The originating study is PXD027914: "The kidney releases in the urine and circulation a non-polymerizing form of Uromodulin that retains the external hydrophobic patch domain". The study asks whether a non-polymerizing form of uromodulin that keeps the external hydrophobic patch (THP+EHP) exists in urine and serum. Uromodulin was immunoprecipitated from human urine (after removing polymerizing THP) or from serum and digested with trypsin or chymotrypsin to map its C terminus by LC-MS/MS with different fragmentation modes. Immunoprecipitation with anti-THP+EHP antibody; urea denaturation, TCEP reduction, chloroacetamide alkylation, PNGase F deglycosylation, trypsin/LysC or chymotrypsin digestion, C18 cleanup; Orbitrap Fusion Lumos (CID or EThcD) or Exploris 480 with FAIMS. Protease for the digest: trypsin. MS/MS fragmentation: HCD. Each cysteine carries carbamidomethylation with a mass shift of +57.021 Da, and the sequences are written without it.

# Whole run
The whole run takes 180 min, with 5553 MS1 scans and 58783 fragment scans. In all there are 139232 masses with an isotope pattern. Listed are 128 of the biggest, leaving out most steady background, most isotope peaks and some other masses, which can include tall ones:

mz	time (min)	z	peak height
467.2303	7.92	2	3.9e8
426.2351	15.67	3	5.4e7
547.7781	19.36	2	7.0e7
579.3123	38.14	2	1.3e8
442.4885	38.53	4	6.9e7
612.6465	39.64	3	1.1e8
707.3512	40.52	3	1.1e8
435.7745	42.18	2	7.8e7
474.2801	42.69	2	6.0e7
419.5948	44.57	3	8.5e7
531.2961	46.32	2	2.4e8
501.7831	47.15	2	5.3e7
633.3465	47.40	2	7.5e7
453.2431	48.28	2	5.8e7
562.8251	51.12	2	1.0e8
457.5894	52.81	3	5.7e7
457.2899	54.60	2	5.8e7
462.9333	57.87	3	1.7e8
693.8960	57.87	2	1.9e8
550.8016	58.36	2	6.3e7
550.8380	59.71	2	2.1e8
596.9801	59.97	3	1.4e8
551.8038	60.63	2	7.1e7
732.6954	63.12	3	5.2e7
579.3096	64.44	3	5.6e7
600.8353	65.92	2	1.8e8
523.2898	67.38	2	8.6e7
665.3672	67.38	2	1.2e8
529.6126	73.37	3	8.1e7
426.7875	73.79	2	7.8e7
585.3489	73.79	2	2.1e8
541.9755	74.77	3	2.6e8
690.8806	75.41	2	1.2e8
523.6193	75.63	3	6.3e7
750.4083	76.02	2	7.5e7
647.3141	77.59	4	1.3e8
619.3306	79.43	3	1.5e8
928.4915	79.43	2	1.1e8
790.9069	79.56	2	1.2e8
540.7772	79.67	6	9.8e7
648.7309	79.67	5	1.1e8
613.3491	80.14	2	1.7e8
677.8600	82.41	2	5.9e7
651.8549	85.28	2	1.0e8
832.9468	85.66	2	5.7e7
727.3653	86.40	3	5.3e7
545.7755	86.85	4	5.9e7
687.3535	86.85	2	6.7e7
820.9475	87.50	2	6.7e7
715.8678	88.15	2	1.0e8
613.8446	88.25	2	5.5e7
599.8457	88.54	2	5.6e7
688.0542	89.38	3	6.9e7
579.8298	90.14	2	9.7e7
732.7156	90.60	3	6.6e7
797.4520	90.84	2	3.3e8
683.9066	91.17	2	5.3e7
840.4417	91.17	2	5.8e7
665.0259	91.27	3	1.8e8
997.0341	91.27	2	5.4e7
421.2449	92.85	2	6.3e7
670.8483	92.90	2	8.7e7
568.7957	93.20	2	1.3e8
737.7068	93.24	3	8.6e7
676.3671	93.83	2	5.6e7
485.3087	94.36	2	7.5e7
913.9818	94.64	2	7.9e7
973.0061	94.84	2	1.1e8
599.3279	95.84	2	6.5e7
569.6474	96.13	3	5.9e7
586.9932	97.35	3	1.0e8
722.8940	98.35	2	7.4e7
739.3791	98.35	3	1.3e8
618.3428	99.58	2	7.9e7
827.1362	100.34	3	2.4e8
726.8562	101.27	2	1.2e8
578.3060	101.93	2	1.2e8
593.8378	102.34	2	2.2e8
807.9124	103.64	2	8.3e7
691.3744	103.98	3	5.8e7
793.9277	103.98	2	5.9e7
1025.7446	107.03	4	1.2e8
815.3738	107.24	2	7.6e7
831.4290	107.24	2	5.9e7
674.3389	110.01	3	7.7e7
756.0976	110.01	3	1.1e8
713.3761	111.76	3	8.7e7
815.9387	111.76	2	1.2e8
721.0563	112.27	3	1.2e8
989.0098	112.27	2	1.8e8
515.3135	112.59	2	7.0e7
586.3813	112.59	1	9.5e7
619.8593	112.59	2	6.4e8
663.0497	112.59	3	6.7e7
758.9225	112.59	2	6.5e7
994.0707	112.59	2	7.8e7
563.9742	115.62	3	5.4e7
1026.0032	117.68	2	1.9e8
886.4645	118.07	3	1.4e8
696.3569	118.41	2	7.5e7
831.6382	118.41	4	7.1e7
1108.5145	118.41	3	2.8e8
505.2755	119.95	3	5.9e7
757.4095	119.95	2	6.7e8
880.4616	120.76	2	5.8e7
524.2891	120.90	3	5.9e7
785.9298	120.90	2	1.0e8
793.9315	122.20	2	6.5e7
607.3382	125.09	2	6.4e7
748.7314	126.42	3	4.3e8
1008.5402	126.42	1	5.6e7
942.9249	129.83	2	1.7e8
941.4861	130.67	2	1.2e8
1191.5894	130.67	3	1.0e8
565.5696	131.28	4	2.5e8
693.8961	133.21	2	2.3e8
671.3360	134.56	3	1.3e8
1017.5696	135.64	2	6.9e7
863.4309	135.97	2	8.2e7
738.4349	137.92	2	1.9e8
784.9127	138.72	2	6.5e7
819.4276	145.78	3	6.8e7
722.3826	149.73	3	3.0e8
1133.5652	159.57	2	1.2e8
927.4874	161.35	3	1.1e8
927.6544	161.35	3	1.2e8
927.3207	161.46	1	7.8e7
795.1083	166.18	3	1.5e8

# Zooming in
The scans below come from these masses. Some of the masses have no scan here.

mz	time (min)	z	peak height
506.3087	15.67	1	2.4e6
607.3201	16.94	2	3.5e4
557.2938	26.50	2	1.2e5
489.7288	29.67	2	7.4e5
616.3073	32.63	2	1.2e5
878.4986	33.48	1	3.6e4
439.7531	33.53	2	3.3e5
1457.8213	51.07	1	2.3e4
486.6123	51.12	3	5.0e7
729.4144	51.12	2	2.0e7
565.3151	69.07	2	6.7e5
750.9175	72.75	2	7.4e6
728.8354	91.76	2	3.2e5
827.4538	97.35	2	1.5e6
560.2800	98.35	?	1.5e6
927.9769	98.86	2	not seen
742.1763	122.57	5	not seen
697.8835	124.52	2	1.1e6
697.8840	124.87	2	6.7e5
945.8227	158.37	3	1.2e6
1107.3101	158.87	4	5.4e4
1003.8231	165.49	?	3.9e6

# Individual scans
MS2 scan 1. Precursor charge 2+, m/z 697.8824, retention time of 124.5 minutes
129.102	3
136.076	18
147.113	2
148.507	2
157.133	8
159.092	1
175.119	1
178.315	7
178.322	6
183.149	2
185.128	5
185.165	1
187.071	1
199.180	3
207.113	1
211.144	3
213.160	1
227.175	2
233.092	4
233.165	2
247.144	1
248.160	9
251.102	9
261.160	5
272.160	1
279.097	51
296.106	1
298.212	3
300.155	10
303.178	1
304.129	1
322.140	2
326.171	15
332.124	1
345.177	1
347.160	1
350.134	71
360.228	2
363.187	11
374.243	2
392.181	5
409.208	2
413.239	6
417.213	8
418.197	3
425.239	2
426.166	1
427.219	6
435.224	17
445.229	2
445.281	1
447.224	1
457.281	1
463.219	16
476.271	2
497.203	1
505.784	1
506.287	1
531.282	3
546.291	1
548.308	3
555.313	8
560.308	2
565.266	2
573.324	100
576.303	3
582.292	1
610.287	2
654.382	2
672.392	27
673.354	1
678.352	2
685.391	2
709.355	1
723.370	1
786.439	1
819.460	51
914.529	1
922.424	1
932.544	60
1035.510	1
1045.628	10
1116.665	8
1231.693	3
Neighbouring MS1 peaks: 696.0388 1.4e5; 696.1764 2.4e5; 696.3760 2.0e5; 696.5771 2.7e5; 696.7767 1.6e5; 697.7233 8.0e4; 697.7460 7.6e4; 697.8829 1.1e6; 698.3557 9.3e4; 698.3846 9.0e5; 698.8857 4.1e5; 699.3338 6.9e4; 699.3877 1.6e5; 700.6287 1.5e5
Possible peptides:
1) YDAILFVPIDTK (confidence 0.99)
Assigned peaks: 129.102 [y1-18] | 136.076 [imm. Y] | 147.113 [y1] | 157.133 [internal AI-28] | 183.149 [internal PI-28] | 185.128 [internal AI] | 187.071 [internal DA] | 199.180 [internal IL-28] | 211.144 [internal PI] | 227.175 [internal IL] | 233.165 [internal LF-28] | 247.144 [internal FV] | 248.160 [y2] | 251.102 [a2] | 261.160 [internal LF] | 279.097 [b2] | 298.212 [internal AIL] | 300.155 [internal DAI] | 322.140 [a3] | 326.171 [internal PID] | 332.124 [b3-18] | 345.177 [y3-18] | 350.134 [b3] | 360.228 [internal LFV] | 363.187 [y3] | 374.243 [internal ILF] | 413.239 [internal DAIL] | 425.239 [internal VPID] | 427.219 [internal PIDT] | 435.224 [a4] | 445.281 [internal AILF] | 457.281 [internal LFVP] | 463.219 [b4] | 476.271 [y4] | 548.308 [a5] | 555.313 [y5-18] | 573.324 [y5] | 576.303 [b5] | 654.382 [y6-18] | 672.392 [y6] | 723.370 [b6] | 819.460 [y7] | 914.529 [y8-18] | 932.544 [y8] | 1045.628 [y9] | 1116.665 [y10] | 1231.693 [y11]

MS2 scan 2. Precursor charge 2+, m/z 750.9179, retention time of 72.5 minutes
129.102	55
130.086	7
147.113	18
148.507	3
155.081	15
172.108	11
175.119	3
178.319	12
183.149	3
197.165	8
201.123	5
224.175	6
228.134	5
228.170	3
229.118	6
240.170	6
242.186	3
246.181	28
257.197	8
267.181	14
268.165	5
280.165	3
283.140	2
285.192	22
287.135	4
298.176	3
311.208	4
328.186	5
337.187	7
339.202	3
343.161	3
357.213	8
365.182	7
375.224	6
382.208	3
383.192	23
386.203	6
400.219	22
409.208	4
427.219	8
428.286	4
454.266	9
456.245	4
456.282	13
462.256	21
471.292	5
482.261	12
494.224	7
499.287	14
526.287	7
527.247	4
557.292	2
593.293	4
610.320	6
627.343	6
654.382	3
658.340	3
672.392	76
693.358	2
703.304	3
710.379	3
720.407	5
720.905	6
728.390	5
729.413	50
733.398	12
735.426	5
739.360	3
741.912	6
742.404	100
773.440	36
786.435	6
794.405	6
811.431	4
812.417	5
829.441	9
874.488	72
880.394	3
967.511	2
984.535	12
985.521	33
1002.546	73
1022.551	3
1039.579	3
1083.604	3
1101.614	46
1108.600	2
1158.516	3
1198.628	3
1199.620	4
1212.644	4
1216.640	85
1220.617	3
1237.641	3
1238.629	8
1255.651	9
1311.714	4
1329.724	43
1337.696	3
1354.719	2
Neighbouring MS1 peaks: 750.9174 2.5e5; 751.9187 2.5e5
Possible peptides:
1) (carb)-KIDVQTTPLSEVK (confidence 0.90)
Assigned peaks: 129.102 [y1-18] | 130.086 [y1-17] | 147.113 [y1] | 172.108 [b1] | 201.123 [internal LS] | 228.134 [internal VQ] | 228.170 [y2-18] | 229.118 [internal ID] | 246.181 [y2] | 257.197 [a2] | 267.181 [b2-18] | 268.165 [b2-17] | 280.165 [internal PLS-18] | 285.192 [b2] | 298.176 [internal PLS] | 328.186 [y6-17^2] | 343.161 [internal DVQ] | 357.213 [y3-18] | 375.224 [y3] | 382.208 [b3-18] | 383.192 [b3-17] | 400.219 [b3] | 427.219 [internal PLSE] | 456.245 [internal IDVQ] | 462.256 [y4] | 471.292 [a4] | 482.261 [b4-17] | 499.287 [b4] | 526.287 [internal PLSEV] | 610.320 [b5-17] | 627.343 [b5] | 654.382 [y6-18] | 672.392 [y6] | 710.379 [b6-18] | 728.390 [b6] | 741.912 [parent-18^2] | 742.404 [parent-17^2] | 773.440 [y7] | 811.431 [b7-18] | 812.417 [b7-17] | 829.441 [b7] | 874.488 [y8] | 984.535 [y9-18] | 985.521 [y9-17] | 1002.546 [y9] | 1022.551 [b9-17] | 1039.579 [b9] | 1083.604 [y10-18] | 1101.614 [y10] | 1108.600 [b10-18] | 1198.628 [y11-18] | 1199.620 [y11-17] | 1216.640 [y11] | 1237.641 [b11-18] | 1238.629 [b11-17] | 1255.651 [b11] | 1311.714 [y12-18] | 1329.724 [y12] | 1337.696 [b12-17] | 1354.719 [b12]

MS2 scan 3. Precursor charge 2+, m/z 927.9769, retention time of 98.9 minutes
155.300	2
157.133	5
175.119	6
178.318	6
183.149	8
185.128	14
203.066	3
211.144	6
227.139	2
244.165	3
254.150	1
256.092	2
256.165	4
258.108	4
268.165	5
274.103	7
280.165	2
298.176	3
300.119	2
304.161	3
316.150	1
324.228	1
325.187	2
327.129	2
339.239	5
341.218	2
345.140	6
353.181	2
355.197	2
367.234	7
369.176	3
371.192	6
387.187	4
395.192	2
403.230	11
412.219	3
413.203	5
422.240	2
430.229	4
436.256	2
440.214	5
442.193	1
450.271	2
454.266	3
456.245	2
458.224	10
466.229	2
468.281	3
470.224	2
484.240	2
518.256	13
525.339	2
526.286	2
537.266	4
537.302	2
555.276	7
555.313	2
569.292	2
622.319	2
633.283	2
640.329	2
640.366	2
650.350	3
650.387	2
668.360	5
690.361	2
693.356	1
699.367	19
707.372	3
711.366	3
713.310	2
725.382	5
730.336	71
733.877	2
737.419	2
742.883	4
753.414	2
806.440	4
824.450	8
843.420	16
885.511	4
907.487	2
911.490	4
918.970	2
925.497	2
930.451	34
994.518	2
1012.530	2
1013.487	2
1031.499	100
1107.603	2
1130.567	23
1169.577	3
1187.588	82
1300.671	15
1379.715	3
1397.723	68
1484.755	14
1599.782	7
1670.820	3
Possible peptides:
1) LAADSPIGVTSLPDDVER (confidence 0.99)
Assigned peaks: 157.133 [a2] | 175.119 [y1] | 183.149 [internal PI-28] | 185.128 [b2] | 203.066 [internal DS] | 211.144 [internal PI] | 256.092 [internal ADS-18] | 256.165 [b3] | 258.108 [internal AAD] | 268.165 [internal PIG] | 274.103 [internal ADS] | 280.165 [internal SPI-18] | 298.176 [internal SPI] | 300.119 [internal DSP] | 304.161 [y2] | 345.140 [internal AADS] | 353.181 [b4-18] | 355.197 [internal SPIG] | 367.234 [internal PIGV] | 371.192 [b4] | 403.230 [y3] | 413.203 [internal DSPI] | 430.229 [a5] | 440.214 [b5-18] | 458.224 [b5] | 468.281 [internal PIGVT] | 518.256 [y4] | 537.266 [b6-18] | 555.276 [b6] | 555.313 [internal PIGVTS] | 633.283 [y5] | 640.366 [a7] | 650.350 [b7-18] | 668.360 [b7] | 690.361 [y13-18^2] | 699.367 [y13^2] | 707.372 [b8-18] | 713.310 [y6-17] | 725.382 [b8] | 730.336 [y6] | 733.877 [y14-18^2] | 742.883 [y14^2] | 806.440 [b9-18] | 824.450 [b9] | 843.420 [y7] | 907.487 [b10-18] | 918.970 [parent-18^2] | 925.497 [b10] | 930.451 [y8] | 994.518 [b11-18] | 1012.530 [b11] | 1013.487 [y9-18] | 1031.499 [y9] | 1107.603 [b12-18] | 1130.567 [y10] | 1169.577 [y11-18] | 1187.588 [y11] | 1300.671 [y12] | 1379.715 [y13-18] | 1397.723 [y13] | 1484.755 [y14] | 1599.782 [y15] | 1670.820 [y16]

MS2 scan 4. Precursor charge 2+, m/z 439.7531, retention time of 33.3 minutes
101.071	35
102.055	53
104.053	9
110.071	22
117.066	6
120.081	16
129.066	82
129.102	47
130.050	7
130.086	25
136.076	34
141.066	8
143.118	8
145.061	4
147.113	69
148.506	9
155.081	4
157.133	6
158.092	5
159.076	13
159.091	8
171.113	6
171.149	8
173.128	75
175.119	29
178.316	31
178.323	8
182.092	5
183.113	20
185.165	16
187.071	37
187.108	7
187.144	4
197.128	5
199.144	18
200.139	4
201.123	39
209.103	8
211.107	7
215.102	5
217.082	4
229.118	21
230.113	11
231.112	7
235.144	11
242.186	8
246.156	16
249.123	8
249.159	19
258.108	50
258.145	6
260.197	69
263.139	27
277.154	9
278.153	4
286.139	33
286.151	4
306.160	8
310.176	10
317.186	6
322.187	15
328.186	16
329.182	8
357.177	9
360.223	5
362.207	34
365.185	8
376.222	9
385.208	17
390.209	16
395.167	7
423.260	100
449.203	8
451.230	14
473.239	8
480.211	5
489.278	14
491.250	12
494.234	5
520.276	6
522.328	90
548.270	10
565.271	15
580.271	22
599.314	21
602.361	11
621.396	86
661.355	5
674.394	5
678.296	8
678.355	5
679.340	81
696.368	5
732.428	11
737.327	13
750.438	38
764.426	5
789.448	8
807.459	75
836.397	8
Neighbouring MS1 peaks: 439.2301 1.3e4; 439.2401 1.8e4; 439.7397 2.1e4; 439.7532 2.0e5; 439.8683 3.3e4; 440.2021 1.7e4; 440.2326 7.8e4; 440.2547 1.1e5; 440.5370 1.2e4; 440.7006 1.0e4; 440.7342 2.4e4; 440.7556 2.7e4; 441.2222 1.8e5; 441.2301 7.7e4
Possible peptides:
1) AGEVVYLK (confidence 0.99)
Assigned peaks: 101.071 [a2] | 102.055 [imm. E] | 129.066 [b2] | 129.102 [y1-18] | 130.086 [y1-17] | 136.076 [imm. Y] | 147.113 [y1] | 159.076 [internal GE-28] | 171.149 [internal VV-28] | 187.071 [internal GE] | 199.144 [internal VV] | 201.123 [internal EV-28] | 211.107 [internal EV-18] | 229.118 [internal EV] | 230.113 [a3] | 235.144 [internal VY-28] | 242.186 [y2-18] | 249.159 [internal YL-28] | 258.108 [b3] | 260.197 [y2] | 263.139 [internal VY] | 277.154 [internal YL] | 286.139 [internal GEV] | 310.176 [internal EVV-18] | 328.186 [internal EVV] | 329.182 [a4] | 357.177 [b4] | 362.207 [internal VVY] | 376.222 [internal VYL] | 385.208 [internal GEVV] | 423.260 [y3] | 491.250 [internal EVVY] | 522.328 [y4] | 621.396 [y5] | 732.428 [y6-18] | 750.438 [y6] | 789.448 [y7-18] | 807.459 [y7]
Probably co-isolated: SGEAHVAWDSMK/3 at m/z 439.87, with 145.061 [b2] | 278.153 [y2] | 365.185 [y3] | 480.211 [y4] | 737.327 [y6] | 836.397 [y7]

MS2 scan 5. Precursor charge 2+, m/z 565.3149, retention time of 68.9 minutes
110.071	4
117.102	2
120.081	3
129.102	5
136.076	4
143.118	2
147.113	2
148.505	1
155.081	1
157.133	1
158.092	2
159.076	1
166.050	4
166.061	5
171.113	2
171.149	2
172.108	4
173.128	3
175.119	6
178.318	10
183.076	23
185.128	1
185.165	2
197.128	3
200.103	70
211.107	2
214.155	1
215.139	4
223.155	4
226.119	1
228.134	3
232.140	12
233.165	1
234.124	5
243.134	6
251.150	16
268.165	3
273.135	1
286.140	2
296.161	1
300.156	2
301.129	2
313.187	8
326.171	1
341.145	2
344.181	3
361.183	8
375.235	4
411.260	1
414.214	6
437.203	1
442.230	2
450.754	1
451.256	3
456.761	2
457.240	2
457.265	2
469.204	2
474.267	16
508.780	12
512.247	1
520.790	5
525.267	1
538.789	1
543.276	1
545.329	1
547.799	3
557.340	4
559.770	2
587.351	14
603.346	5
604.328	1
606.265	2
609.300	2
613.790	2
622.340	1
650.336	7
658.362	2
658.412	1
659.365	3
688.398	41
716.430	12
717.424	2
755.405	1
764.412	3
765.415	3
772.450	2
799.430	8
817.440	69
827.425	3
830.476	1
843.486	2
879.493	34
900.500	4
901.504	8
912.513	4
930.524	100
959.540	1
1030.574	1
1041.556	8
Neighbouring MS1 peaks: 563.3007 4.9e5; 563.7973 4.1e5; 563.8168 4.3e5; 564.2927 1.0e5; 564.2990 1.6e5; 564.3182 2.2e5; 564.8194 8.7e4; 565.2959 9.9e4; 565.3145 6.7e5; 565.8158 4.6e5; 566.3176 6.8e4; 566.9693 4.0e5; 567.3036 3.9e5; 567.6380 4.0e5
Possible peptides:
1) AQIETLLEGR (confidence 0.99)
Assigned peaks: 158.092 [y1-17] | 172.108 [a2] | 175.119 [y1] | 183.076 [b2-17] | 197.128 [internal TL-18] | 200.103 [b2] | 215.139 [internal TL] | 232.140 [y2] | 243.134 [internal IE] | 296.161 [b3-17] | 300.156 [internal LEG] | 313.187 [b3] | 326.171 [internal IET-18] | 344.181 [internal IET] | 361.183 [y3] | 442.230 [b4] | 456.761 [y8-18^2] | 457.240 [y4-17] | 457.265 [internal IETL] | 474.267 [y4] | 520.790 [y9-18^2] | 525.267 [b5-18] | 543.276 [b5] | 587.351 [y5] | 688.398 [y6] | 799.430 [y7-18] | 817.440 [y7] | 912.513 [y8-18] | 930.524 [y8] | 1041.556 [y9-17]

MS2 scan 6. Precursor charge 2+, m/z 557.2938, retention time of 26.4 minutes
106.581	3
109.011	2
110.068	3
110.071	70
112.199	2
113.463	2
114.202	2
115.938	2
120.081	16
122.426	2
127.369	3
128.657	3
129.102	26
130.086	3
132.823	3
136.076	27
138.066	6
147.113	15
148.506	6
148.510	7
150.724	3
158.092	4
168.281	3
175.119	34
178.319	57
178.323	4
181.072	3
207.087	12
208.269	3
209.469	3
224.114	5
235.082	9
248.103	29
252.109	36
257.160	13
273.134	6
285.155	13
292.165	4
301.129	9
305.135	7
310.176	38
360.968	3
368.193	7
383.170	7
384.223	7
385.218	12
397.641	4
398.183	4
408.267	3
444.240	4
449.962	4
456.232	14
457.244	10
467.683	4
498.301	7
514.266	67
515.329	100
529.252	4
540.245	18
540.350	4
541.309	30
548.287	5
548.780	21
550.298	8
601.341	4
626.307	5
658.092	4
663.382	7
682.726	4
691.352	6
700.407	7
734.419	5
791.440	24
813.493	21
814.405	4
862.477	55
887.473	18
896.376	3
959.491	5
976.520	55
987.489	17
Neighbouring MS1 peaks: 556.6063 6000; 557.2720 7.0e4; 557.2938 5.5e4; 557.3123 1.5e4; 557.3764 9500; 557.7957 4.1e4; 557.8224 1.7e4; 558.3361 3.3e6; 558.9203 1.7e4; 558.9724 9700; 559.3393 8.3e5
Possible peptides:
1) HNAGALFVER (confidence 0.99)
Assigned peaks: 110.071 [imm. H] | 120.081 [imm. F] | 158.092 [y1-17] | 175.119 [y1] | 224.114 [a2] | 235.082 [b2-17] | 252.109 [b2] | 305.135 [b3-18] | 385.218 [y3-18] | 548.287 [parent-18^2] | 548.780 [parent-17^2] | 550.298 [y4] | 663.382 [y5] | 734.419 [y6] | 791.440 [y7] | 862.477 [y8] | 959.491 [y9-17] | 976.520 [y9]

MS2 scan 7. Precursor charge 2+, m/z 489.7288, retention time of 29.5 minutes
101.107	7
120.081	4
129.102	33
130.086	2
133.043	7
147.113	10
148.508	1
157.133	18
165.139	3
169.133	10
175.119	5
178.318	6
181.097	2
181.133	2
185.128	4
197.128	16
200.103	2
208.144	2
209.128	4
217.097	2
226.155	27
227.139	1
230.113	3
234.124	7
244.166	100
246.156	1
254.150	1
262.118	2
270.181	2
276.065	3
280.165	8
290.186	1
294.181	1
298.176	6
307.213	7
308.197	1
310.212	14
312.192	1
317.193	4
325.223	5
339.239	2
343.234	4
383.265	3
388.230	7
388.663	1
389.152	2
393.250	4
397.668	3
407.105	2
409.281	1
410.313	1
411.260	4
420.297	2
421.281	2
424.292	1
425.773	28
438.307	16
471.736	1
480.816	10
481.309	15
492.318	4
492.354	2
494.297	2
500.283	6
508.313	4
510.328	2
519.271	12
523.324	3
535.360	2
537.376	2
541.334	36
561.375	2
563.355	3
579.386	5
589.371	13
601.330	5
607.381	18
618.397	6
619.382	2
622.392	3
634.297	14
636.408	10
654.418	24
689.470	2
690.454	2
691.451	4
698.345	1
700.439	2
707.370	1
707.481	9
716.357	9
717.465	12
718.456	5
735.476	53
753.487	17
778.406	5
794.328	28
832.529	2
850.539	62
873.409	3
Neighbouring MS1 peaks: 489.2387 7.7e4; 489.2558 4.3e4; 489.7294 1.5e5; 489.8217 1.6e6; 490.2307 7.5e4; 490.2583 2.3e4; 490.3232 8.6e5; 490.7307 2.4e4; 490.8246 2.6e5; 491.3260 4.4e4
Possible peptides:
1) ALCDMAAAR (confidence 0.90)
Assigned peaks: 133.043 [imm. C(cam)] | 157.133 [a2] | 175.119 [y1] | 185.128 [b2] | 246.156 [y2] | 317.193 [y3] | 388.230 [y4] | 388.663 [y7-18^2] | 389.152 [y7-17^2] | 397.668 [y7^2] | 519.271 [y5] | 634.297 [y6] | 794.328 [y7]
Probably co-isolated: KPVLPTVPK/2 at m/z 489.82, with 147.113 [y1] | 226.155 [b2] | 244.166 [y2] | 325.223 [b3] | 343.234 [y3] | 438.307 [b4] | 535.360 [b5] | 541.334 [y5] | 636.408 [b6] | 654.418 [y6] | 735.476 [b7] | 753.487 [y7] | 832.529 [b8] | 850.539 [y8]

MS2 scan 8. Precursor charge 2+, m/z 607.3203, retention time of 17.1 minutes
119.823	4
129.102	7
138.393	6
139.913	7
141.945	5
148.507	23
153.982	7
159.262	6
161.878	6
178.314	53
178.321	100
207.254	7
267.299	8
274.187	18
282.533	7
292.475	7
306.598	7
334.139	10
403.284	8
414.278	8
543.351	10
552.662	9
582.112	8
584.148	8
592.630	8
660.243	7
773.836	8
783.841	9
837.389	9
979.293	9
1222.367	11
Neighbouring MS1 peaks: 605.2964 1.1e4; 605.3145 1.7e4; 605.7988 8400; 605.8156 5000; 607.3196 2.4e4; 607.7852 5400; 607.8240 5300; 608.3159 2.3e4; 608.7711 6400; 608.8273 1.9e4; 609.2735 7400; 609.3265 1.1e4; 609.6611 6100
Possible peptides: unknown

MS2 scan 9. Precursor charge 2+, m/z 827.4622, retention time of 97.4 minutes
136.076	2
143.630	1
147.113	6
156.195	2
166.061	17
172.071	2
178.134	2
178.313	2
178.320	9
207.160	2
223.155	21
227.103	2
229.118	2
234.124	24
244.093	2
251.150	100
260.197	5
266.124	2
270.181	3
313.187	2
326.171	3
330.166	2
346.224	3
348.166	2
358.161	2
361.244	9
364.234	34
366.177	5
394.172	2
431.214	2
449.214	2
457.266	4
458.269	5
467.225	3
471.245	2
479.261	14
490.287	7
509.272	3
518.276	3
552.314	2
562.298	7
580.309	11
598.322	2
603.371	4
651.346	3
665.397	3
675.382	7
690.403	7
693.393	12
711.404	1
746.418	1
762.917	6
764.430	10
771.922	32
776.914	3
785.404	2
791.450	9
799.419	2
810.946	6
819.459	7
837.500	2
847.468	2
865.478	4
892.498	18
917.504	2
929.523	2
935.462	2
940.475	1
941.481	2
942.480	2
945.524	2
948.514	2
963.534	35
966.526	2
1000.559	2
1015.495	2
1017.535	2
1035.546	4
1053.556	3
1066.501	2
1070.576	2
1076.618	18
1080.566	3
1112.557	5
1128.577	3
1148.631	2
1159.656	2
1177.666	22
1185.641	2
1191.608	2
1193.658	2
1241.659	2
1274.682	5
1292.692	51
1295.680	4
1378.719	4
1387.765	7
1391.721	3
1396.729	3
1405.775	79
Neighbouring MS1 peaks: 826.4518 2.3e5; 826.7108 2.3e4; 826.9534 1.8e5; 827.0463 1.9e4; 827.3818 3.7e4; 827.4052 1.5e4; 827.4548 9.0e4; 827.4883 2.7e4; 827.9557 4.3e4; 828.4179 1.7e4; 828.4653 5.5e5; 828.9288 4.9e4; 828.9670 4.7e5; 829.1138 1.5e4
Possible peptides:
1) LHLDELAATSLETLK (confidence 0.90)
Assigned peaks: 147.113 [y1] | 223.155 [a2] | 251.150 [b2] | 260.197 [y2] | 330.166 [internal SLE] | 346.224 [b3-18] | 358.161 [internal LDE] | 361.244 [y3] | 364.234 [b3] | 366.177 [internal HLD] | 431.214 [internal TSLE] | 457.266 [internal LETL] | 471.245 [internal LDEL] | 479.261 [b4] | 490.287 [y4] | 603.371 [y5] | 690.403 [y6] | 791.450 [y7]

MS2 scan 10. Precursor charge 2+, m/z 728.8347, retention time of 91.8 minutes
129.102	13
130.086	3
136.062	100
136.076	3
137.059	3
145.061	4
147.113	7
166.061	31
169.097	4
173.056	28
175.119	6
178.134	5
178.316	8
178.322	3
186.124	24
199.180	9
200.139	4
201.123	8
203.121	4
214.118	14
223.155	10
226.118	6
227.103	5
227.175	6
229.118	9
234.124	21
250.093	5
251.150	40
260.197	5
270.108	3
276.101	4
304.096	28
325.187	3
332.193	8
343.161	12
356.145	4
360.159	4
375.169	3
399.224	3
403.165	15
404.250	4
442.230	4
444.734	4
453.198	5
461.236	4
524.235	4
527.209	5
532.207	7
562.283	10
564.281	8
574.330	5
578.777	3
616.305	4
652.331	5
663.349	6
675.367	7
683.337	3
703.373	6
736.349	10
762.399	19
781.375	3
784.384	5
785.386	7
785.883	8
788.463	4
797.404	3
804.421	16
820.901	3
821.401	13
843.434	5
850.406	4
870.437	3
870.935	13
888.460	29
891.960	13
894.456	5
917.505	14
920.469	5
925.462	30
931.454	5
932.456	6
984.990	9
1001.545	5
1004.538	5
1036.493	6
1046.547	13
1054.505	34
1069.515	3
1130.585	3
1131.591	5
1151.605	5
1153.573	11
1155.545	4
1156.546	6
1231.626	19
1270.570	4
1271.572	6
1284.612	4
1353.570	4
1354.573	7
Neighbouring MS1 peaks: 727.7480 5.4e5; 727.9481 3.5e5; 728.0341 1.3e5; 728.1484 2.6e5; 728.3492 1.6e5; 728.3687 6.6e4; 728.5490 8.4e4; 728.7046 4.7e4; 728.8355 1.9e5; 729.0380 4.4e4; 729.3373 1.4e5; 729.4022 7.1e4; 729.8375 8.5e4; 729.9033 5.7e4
Possible peptides:
1) (carb)-EMVEYSLTEGQK (confidence 0.90)
Assigned peaks: 129.102 [y1-18] | 130.086 [y1-17] | 136.076 [imm. Y] | 145.061 [a1] | 147.113 [y1] | 173.056 [b1] | 276.101 [a2] | 304.096 [b2] | 332.193 [y3] | 360.159 [internal MVE] | 375.169 [a3] | 403.165 [b3] | 461.236 [y4] | 532.207 [b4] | 562.283 [y5] | 675.367 [y6] | 762.399 [y7] | 925.462 [y8] | 1036.493 [y9-18] | 1054.505 [y9] | 1153.573 [y10] | 1284.612 [y11]

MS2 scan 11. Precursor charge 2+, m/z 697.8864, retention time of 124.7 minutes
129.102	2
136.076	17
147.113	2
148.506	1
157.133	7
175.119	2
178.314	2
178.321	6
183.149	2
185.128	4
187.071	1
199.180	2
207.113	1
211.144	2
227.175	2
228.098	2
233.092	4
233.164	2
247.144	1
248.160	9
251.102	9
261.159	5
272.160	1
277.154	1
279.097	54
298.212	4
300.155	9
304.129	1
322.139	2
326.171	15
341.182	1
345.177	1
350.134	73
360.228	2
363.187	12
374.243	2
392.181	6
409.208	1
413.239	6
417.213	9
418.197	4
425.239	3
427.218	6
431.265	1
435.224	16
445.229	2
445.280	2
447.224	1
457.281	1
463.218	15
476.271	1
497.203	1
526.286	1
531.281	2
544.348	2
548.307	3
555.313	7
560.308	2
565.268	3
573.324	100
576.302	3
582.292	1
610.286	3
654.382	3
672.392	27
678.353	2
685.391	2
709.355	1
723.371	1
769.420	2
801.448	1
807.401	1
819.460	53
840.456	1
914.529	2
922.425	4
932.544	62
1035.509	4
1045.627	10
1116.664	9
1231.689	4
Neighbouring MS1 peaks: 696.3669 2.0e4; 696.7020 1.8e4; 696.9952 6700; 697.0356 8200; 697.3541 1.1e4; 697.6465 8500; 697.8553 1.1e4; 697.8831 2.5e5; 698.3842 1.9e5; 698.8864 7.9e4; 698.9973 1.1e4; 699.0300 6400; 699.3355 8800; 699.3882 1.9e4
Same precursor as scan 1 and at about the same time. Shared peaks include that scan's y4, y5, y6, y7, y8, y9, y10 and y11.
Possible peptides:
1) YDAILFVPIDTK (confidence 0.90)
Assigned peaks: 129.102 [y1-18] | 136.076 [imm. Y] | 147.113 [y1] | 157.133 [internal AI-28] | 183.149 [internal PI-28] | 185.128 [internal AI] | 187.071 [internal DA] | 199.180 [internal IL-28] | 211.144 [internal PI] | 227.175 [internal IL] | 233.164 [internal LF-28] | 247.144 [internal FV] | 248.160 [y2] | 251.102 [a2] | 261.159 [internal LF] | 279.097 [b2] | 298.212 [internal AIL] | 300.155 [internal DAI] | 322.139 [a3] | 326.171 [internal PID] | 345.177 [y3-18] | 350.134 [b3] | 360.228 [internal LFV] | 363.187 [y3] | 374.243 [internal ILF] | 413.239 [internal DAIL] | 425.239 [internal VPID] | 427.218 [internal PIDT] | 435.224 [a4] | 445.280 [internal AILF] | 457.281 [internal LFVP] | 463.218 [b4] | 476.271 [y4] | 548.307 [a5] | 555.313 [y5-18] | 573.324 [y5] | 576.302 [b5] | 654.382 [y6-18] | 672.392 [y6] | 723.371 [b6] | 801.448 [y7-18] | 819.460 [y7] | 914.529 [y8-18] | 932.544 [y8] | 1045.627 [y9] | 1116.664 [y10] | 1231.689 [y11]

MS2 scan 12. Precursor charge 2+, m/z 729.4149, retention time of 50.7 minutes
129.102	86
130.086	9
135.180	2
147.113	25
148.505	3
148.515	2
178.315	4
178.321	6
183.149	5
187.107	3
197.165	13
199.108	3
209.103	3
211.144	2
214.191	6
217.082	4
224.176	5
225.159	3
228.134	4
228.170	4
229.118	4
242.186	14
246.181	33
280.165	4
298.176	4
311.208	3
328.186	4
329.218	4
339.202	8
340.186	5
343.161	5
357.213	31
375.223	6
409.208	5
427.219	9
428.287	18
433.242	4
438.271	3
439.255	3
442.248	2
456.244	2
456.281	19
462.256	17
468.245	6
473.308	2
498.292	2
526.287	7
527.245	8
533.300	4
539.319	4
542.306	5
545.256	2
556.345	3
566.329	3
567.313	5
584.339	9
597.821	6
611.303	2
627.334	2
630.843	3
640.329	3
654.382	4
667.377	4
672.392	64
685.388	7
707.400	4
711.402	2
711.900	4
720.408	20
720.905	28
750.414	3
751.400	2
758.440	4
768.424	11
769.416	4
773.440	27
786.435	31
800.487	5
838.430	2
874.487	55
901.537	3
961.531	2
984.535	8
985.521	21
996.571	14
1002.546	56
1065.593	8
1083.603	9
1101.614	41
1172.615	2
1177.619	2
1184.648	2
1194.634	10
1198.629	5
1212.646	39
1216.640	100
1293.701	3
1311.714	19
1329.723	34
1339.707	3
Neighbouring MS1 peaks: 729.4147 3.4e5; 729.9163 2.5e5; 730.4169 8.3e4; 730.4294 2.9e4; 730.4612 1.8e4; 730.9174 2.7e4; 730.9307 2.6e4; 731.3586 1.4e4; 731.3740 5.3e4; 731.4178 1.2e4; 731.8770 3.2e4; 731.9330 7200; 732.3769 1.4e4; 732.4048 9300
Against scan 2, the neutral mass is about 43.01 Da lighter. Recurring here: that scan's y4, y6, y7, y8, y9, y10, y11 and y12. Shifted by that mass: that scan's b2 to 242.186, b3 to 357.213, b4 to 456.281, b5 to 584.339, b6 to 685.388.
Possible peptides:
1) KIDVQTTPLSEVK (confidence 0.99)
Assigned peaks: 129.102 [y1-18] | 130.086 [y1-17] | 147.113 [y1] | 183.149 [internal PL-28] | 199.108 [internal TP] | 211.144 [internal PL] | 214.191 [a2] | 217.082 [internal SE] | 224.176 [b2-18] | 225.159 [b2-17] | 228.134 [internal VQ] | 228.170 [y2-18] | 229.118 [internal ID] | 242.186 [b2] | 246.181 [y2] | 280.165 [internal PLS-18] | 298.176 [internal PLS] | 328.186 [y6-17^2] | 329.218 [a3] | 339.202 [b3-18] | 340.186 [b3-17] | 343.161 [internal DVQ] | 357.213 [b3] | 375.223 [y3] | 427.219 [internal PLSE] | 428.287 [a4] | 433.242 [b8-18^2] | 438.271 [b4-18] | 439.255 [b4-17] | 442.248 [b8^2] | 456.244 [internal IDVQ] | 456.281 [b4] | 462.256 [y4] | 526.287 [internal PLSEV] | 533.300 [b10-18^2] | 542.306 [b10^2] | 556.345 [a5] | 566.329 [b5-18] | 567.313 [b5-17] | 584.339 [b5] | 597.821 [b11-18^2] | 654.382 [y6-18] | 667.377 [b6-18] | 672.392 [y6] | 685.388 [b6] | 720.408 [parent-18^2] | 720.905 [parent-17^2] | 758.440 [a7] | 768.424 [b7-18] | 773.440 [y7] | 786.435 [b7] | 874.487 [y8] | 984.535 [y9-18] | 985.521 [y9-17] | 996.571 [b9] | 1002.546 [y9] | 1065.593 [b10-18] | 1083.603 [b10] | 1101.614 [y10] | 1184.648 [a11] | 1194.634 [b11-18] | 1198.629 [y11-18] | 1212.646 [b11] | 1216.640 [y11] | 1293.701 [b12-18] | 1311.714 [b12] | 1329.723 [y12]

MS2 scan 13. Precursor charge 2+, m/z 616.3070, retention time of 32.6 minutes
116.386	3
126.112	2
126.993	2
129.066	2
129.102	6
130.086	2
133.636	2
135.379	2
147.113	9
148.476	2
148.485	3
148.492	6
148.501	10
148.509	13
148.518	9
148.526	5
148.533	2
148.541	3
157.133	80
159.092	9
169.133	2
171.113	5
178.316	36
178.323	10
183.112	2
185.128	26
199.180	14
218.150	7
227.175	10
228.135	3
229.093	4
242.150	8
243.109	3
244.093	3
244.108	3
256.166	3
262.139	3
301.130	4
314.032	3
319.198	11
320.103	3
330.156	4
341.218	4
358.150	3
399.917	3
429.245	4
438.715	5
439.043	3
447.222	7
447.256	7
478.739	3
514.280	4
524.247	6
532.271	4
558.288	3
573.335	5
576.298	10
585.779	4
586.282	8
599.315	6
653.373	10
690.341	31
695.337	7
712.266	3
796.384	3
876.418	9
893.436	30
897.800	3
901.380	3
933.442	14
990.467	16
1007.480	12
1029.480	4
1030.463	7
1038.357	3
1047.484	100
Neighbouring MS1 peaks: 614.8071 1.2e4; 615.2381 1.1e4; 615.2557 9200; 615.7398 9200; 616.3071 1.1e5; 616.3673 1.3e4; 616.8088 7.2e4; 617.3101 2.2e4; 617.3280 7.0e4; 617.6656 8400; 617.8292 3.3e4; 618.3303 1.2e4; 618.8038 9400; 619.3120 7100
Possible peptides:
1) ALGGGWNEQTAK (confidence 0.99)
Assigned peaks: 129.102 [y1-18] | 130.086 [y1-17] | 147.113 [y1] | 157.133 [a2] | 159.092 [imm. W] | 171.113 [internal LG] | 185.128 [b2] | 218.150 [y2] | 228.135 [internal LGG] | 242.150 [b3] | 244.093 [internal NE] | 244.108 [internal GW] | 301.130 [internal WN] | 319.198 [y3] | 358.150 [internal GWN] | 429.245 [y4-18] | 438.715 [y7^2] | 447.256 [y4] | 524.247 [y10^2] | 558.288 [y5-18] | 576.298 [y5] | 690.341 [y6] | 876.418 [y7] | 933.442 [y8] | 990.467 [y9] | 1029.480 [y10-18] | 1030.463 [y10-17] | 1047.484 [y10]

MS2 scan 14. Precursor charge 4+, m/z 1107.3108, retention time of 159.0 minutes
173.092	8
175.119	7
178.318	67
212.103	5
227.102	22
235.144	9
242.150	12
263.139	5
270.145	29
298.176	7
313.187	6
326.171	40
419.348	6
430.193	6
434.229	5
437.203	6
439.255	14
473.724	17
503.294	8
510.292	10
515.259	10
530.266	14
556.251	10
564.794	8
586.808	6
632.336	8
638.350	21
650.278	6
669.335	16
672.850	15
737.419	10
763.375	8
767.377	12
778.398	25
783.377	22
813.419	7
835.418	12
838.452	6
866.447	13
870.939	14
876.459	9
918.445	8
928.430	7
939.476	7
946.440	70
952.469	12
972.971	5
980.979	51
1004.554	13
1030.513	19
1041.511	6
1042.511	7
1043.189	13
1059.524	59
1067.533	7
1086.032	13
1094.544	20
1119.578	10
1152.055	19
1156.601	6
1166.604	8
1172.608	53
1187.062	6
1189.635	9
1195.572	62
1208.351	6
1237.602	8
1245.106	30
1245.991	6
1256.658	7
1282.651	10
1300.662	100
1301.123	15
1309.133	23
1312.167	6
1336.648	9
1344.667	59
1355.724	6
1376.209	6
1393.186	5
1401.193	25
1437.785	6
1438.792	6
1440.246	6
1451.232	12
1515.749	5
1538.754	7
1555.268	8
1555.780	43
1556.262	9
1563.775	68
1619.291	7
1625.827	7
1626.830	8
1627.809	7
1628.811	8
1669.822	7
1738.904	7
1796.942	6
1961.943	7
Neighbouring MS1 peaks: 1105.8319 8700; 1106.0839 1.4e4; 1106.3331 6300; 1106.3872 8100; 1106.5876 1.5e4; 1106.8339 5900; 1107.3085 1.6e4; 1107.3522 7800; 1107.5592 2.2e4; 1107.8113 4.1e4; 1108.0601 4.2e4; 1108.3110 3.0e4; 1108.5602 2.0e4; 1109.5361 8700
Possible peptides:
1) EAHAFINYLLQPEVIAQVSDQVGYANPNPGADKLMEQSIR (confidence 0.99)
Assigned peaks: 173.092 [a2] | 175.119 [y1] | 212.103 [internal NP] | 227.102 [internal PE] | 242.150 [internal LQ] | 313.187 [internal IAQ] | 326.171 [internal PEV] | 430.193 [internal QVSD] | 439.255 [internal PEVI] | 473.724 [b8^2] | 503.294 [y4] | 510.292 [internal PEVIA] | 530.266 [b9^2] | 556.251 [b5] | 586.808 [b10^2] | 632.336 [y5] | 638.350 [internal PEVIAQ] | 669.335 [b6] | 672.850 [y12^2] | 763.375 [y6] | 778.398 [y14^2] | 783.377 [b7] | 813.419 [b14^2] | 835.418 [y15^2] | 870.939 [y16^2] | 876.459 [y7] | 918.445 [a8] | 928.430 [b8-18] | 946.440 [b8] | 952.469 [y17^2] | 980.979 [y18^2] | 1004.554 [y8] | 1030.513 [y19^2] | 1041.511 [b9-18] | 1059.524 [b9] | 1086.032 [y20-17^2] | 1094.544 [y20^2] | 1119.578 [y9] | 1152.055 [y21^2] | 1172.608 [b10] | 1187.062 [y22-17^2] | 1195.572 [y22^2] | 1245.106 [y23^2] | 1282.651 [b11-18] | 1300.662 [b11] | 1309.133 [y24^2] | 1401.193 [y26^2] | 1538.754 [y14-17] | 1555.268 [y29-17^2] | 1555.780 [y14] | 1563.775 [y29^2] | 1619.291 [y30-17^2] | 1625.827 [b14] | 1626.830 [b14 isotope] | 1627.809 [y30^2] | 1669.822 [y15] | 1738.904 [b15]

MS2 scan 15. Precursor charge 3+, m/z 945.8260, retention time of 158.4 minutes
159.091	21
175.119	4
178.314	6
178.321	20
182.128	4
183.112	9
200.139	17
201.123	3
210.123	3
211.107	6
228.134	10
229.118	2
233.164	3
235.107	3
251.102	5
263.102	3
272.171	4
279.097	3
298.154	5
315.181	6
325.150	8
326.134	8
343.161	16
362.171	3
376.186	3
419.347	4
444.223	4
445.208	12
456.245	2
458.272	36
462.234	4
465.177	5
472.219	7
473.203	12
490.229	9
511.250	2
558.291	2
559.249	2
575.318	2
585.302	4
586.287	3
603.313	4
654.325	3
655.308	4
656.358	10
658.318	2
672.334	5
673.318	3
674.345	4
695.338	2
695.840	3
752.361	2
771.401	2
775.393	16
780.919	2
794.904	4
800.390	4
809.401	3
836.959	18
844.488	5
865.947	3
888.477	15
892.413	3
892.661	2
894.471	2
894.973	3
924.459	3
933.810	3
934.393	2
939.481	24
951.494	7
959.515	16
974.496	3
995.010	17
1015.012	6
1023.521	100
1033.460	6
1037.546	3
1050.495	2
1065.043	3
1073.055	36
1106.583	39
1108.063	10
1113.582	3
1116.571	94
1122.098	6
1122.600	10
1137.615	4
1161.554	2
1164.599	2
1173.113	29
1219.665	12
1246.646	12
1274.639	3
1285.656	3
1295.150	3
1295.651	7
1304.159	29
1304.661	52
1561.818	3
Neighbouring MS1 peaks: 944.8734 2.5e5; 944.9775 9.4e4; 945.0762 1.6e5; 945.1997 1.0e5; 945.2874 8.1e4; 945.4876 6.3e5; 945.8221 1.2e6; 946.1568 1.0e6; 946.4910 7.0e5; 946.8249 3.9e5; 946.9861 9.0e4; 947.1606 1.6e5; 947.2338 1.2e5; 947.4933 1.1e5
Possible peptides:
1) DYWKPEDVKIDNLIFAITTDPSVR (confidence 0.99)
Assigned peaks: 159.091 [imm. W] | 175.119 [y1] | 251.102 [a2] | 279.097 [b2] | 456.245 [internal IDNL] | 458.272 [y4] | 465.177 [b3] | 674.345 [y6] | 695.338 [b11^2] | 695.840 [b11^2 isotope] | 752.361 [b12^2] | 775.393 [y7] | 800.390 [b13-17^2] | 888.477 [y8] | 934.393 [b7] | 959.515 [y9] | 974.496 [b16^2] | 1033.460 [b8] | 1073.055 [b18-17^2] | 1106.583 [y10] | 1113.582 [y20-17^2] | 1122.098 [y20^2] | 1122.600 [y20^2 isotope] | 1161.554 [b9] | 1219.665 [y11] | 1246.646 [a10] | 1274.639 [b10] | 1561.818 [y14]
Probably co-isolated: QVDFLSVGSNDLTQYLLAVDRNNPR/3 at m/z 945.49, with 228.134 [b2] | 272.171 [y2] | 343.161 [b3] | 490.229 [b4] | 603.313 [b5] | 656.358 [y5]

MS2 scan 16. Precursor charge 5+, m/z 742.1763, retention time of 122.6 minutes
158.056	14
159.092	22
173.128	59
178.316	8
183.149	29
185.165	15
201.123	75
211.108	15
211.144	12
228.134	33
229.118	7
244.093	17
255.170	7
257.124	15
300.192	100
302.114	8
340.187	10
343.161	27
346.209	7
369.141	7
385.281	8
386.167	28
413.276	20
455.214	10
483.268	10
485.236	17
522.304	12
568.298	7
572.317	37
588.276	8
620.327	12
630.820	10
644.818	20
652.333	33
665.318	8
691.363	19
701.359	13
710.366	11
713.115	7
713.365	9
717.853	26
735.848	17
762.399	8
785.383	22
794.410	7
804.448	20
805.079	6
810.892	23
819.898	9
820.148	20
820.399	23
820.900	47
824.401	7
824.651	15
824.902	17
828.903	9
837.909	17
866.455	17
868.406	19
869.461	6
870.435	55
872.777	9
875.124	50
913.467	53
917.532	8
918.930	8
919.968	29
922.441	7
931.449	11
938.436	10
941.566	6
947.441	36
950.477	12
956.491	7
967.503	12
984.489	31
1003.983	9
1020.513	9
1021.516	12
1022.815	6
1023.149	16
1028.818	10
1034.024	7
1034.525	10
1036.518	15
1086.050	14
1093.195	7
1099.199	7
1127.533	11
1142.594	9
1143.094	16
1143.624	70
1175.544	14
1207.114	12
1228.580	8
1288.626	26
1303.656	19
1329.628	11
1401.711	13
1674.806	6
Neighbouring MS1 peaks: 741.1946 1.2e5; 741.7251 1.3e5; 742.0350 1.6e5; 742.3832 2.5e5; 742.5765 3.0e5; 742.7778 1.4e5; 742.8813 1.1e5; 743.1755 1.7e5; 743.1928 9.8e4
Possible peptides:
1) TVVIPIGSNEQHGPTGLLGTDWMCPEIIAHHAQK (confidence 0.99)
Assigned peaks: 159.092 [imm. W] | 173.128 [a2] | 201.123 [b2] | 300.192 [b3] | 340.187 [internal PEI] | 346.209 [y3] | 385.281 [a4] | 413.276 [b4] | 483.268 [y4] | 572.317 [y10^2] | 620.327 [y5] | 652.333 [y11^2] | 691.363 [y6] | 717.853 [y12^2] | 794.410 [b16^2] | 804.448 [y7] | 810.892 [y13^2] | 868.406 [y14^2] | 917.532 [y8] | 918.930 [y15^2] | 938.436 [y16-18^2] | 947.441 [y16^2] | 1003.983 [y17^2] | 1028.818 [y28^3] | 1143.624 [y10] | 1303.656 [y11]

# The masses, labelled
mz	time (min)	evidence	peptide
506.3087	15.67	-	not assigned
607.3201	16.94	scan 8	not assigned
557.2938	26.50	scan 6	HNAGALFVER
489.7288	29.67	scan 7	ALCDMAAAR
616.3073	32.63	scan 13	ALGGGWNEQTAK
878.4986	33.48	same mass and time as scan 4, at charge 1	AGEVVYLK
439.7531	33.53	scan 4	AGEVVYLK
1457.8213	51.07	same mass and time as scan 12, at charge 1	KIDVQTTPLSEVK
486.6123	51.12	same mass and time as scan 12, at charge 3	KIDVQTTPLSEVK
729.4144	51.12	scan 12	KIDVQTTPLSEVK
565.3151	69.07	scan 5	AQIETLLEGR
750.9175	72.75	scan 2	(carb)-KIDVQTTPLSEVK
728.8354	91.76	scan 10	(carb)-EMVEYSLTEGQK
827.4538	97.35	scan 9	LHLDELAATSLETLK
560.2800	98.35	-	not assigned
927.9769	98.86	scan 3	LAADSPIGVTSLPDDVER
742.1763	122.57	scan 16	TVVIPIGSNEQHGPTGLLGTDWMCPEIIAHHAQK
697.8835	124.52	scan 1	YDAILFVPIDTK
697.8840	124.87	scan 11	YDAILFVPIDTK
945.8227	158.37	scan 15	DYWKPEDVKIDNLIFAITTDPSVR
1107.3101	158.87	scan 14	EAHAFINYLLQPEVIAQVSDQVGYANPNPGADKLMEQSIR
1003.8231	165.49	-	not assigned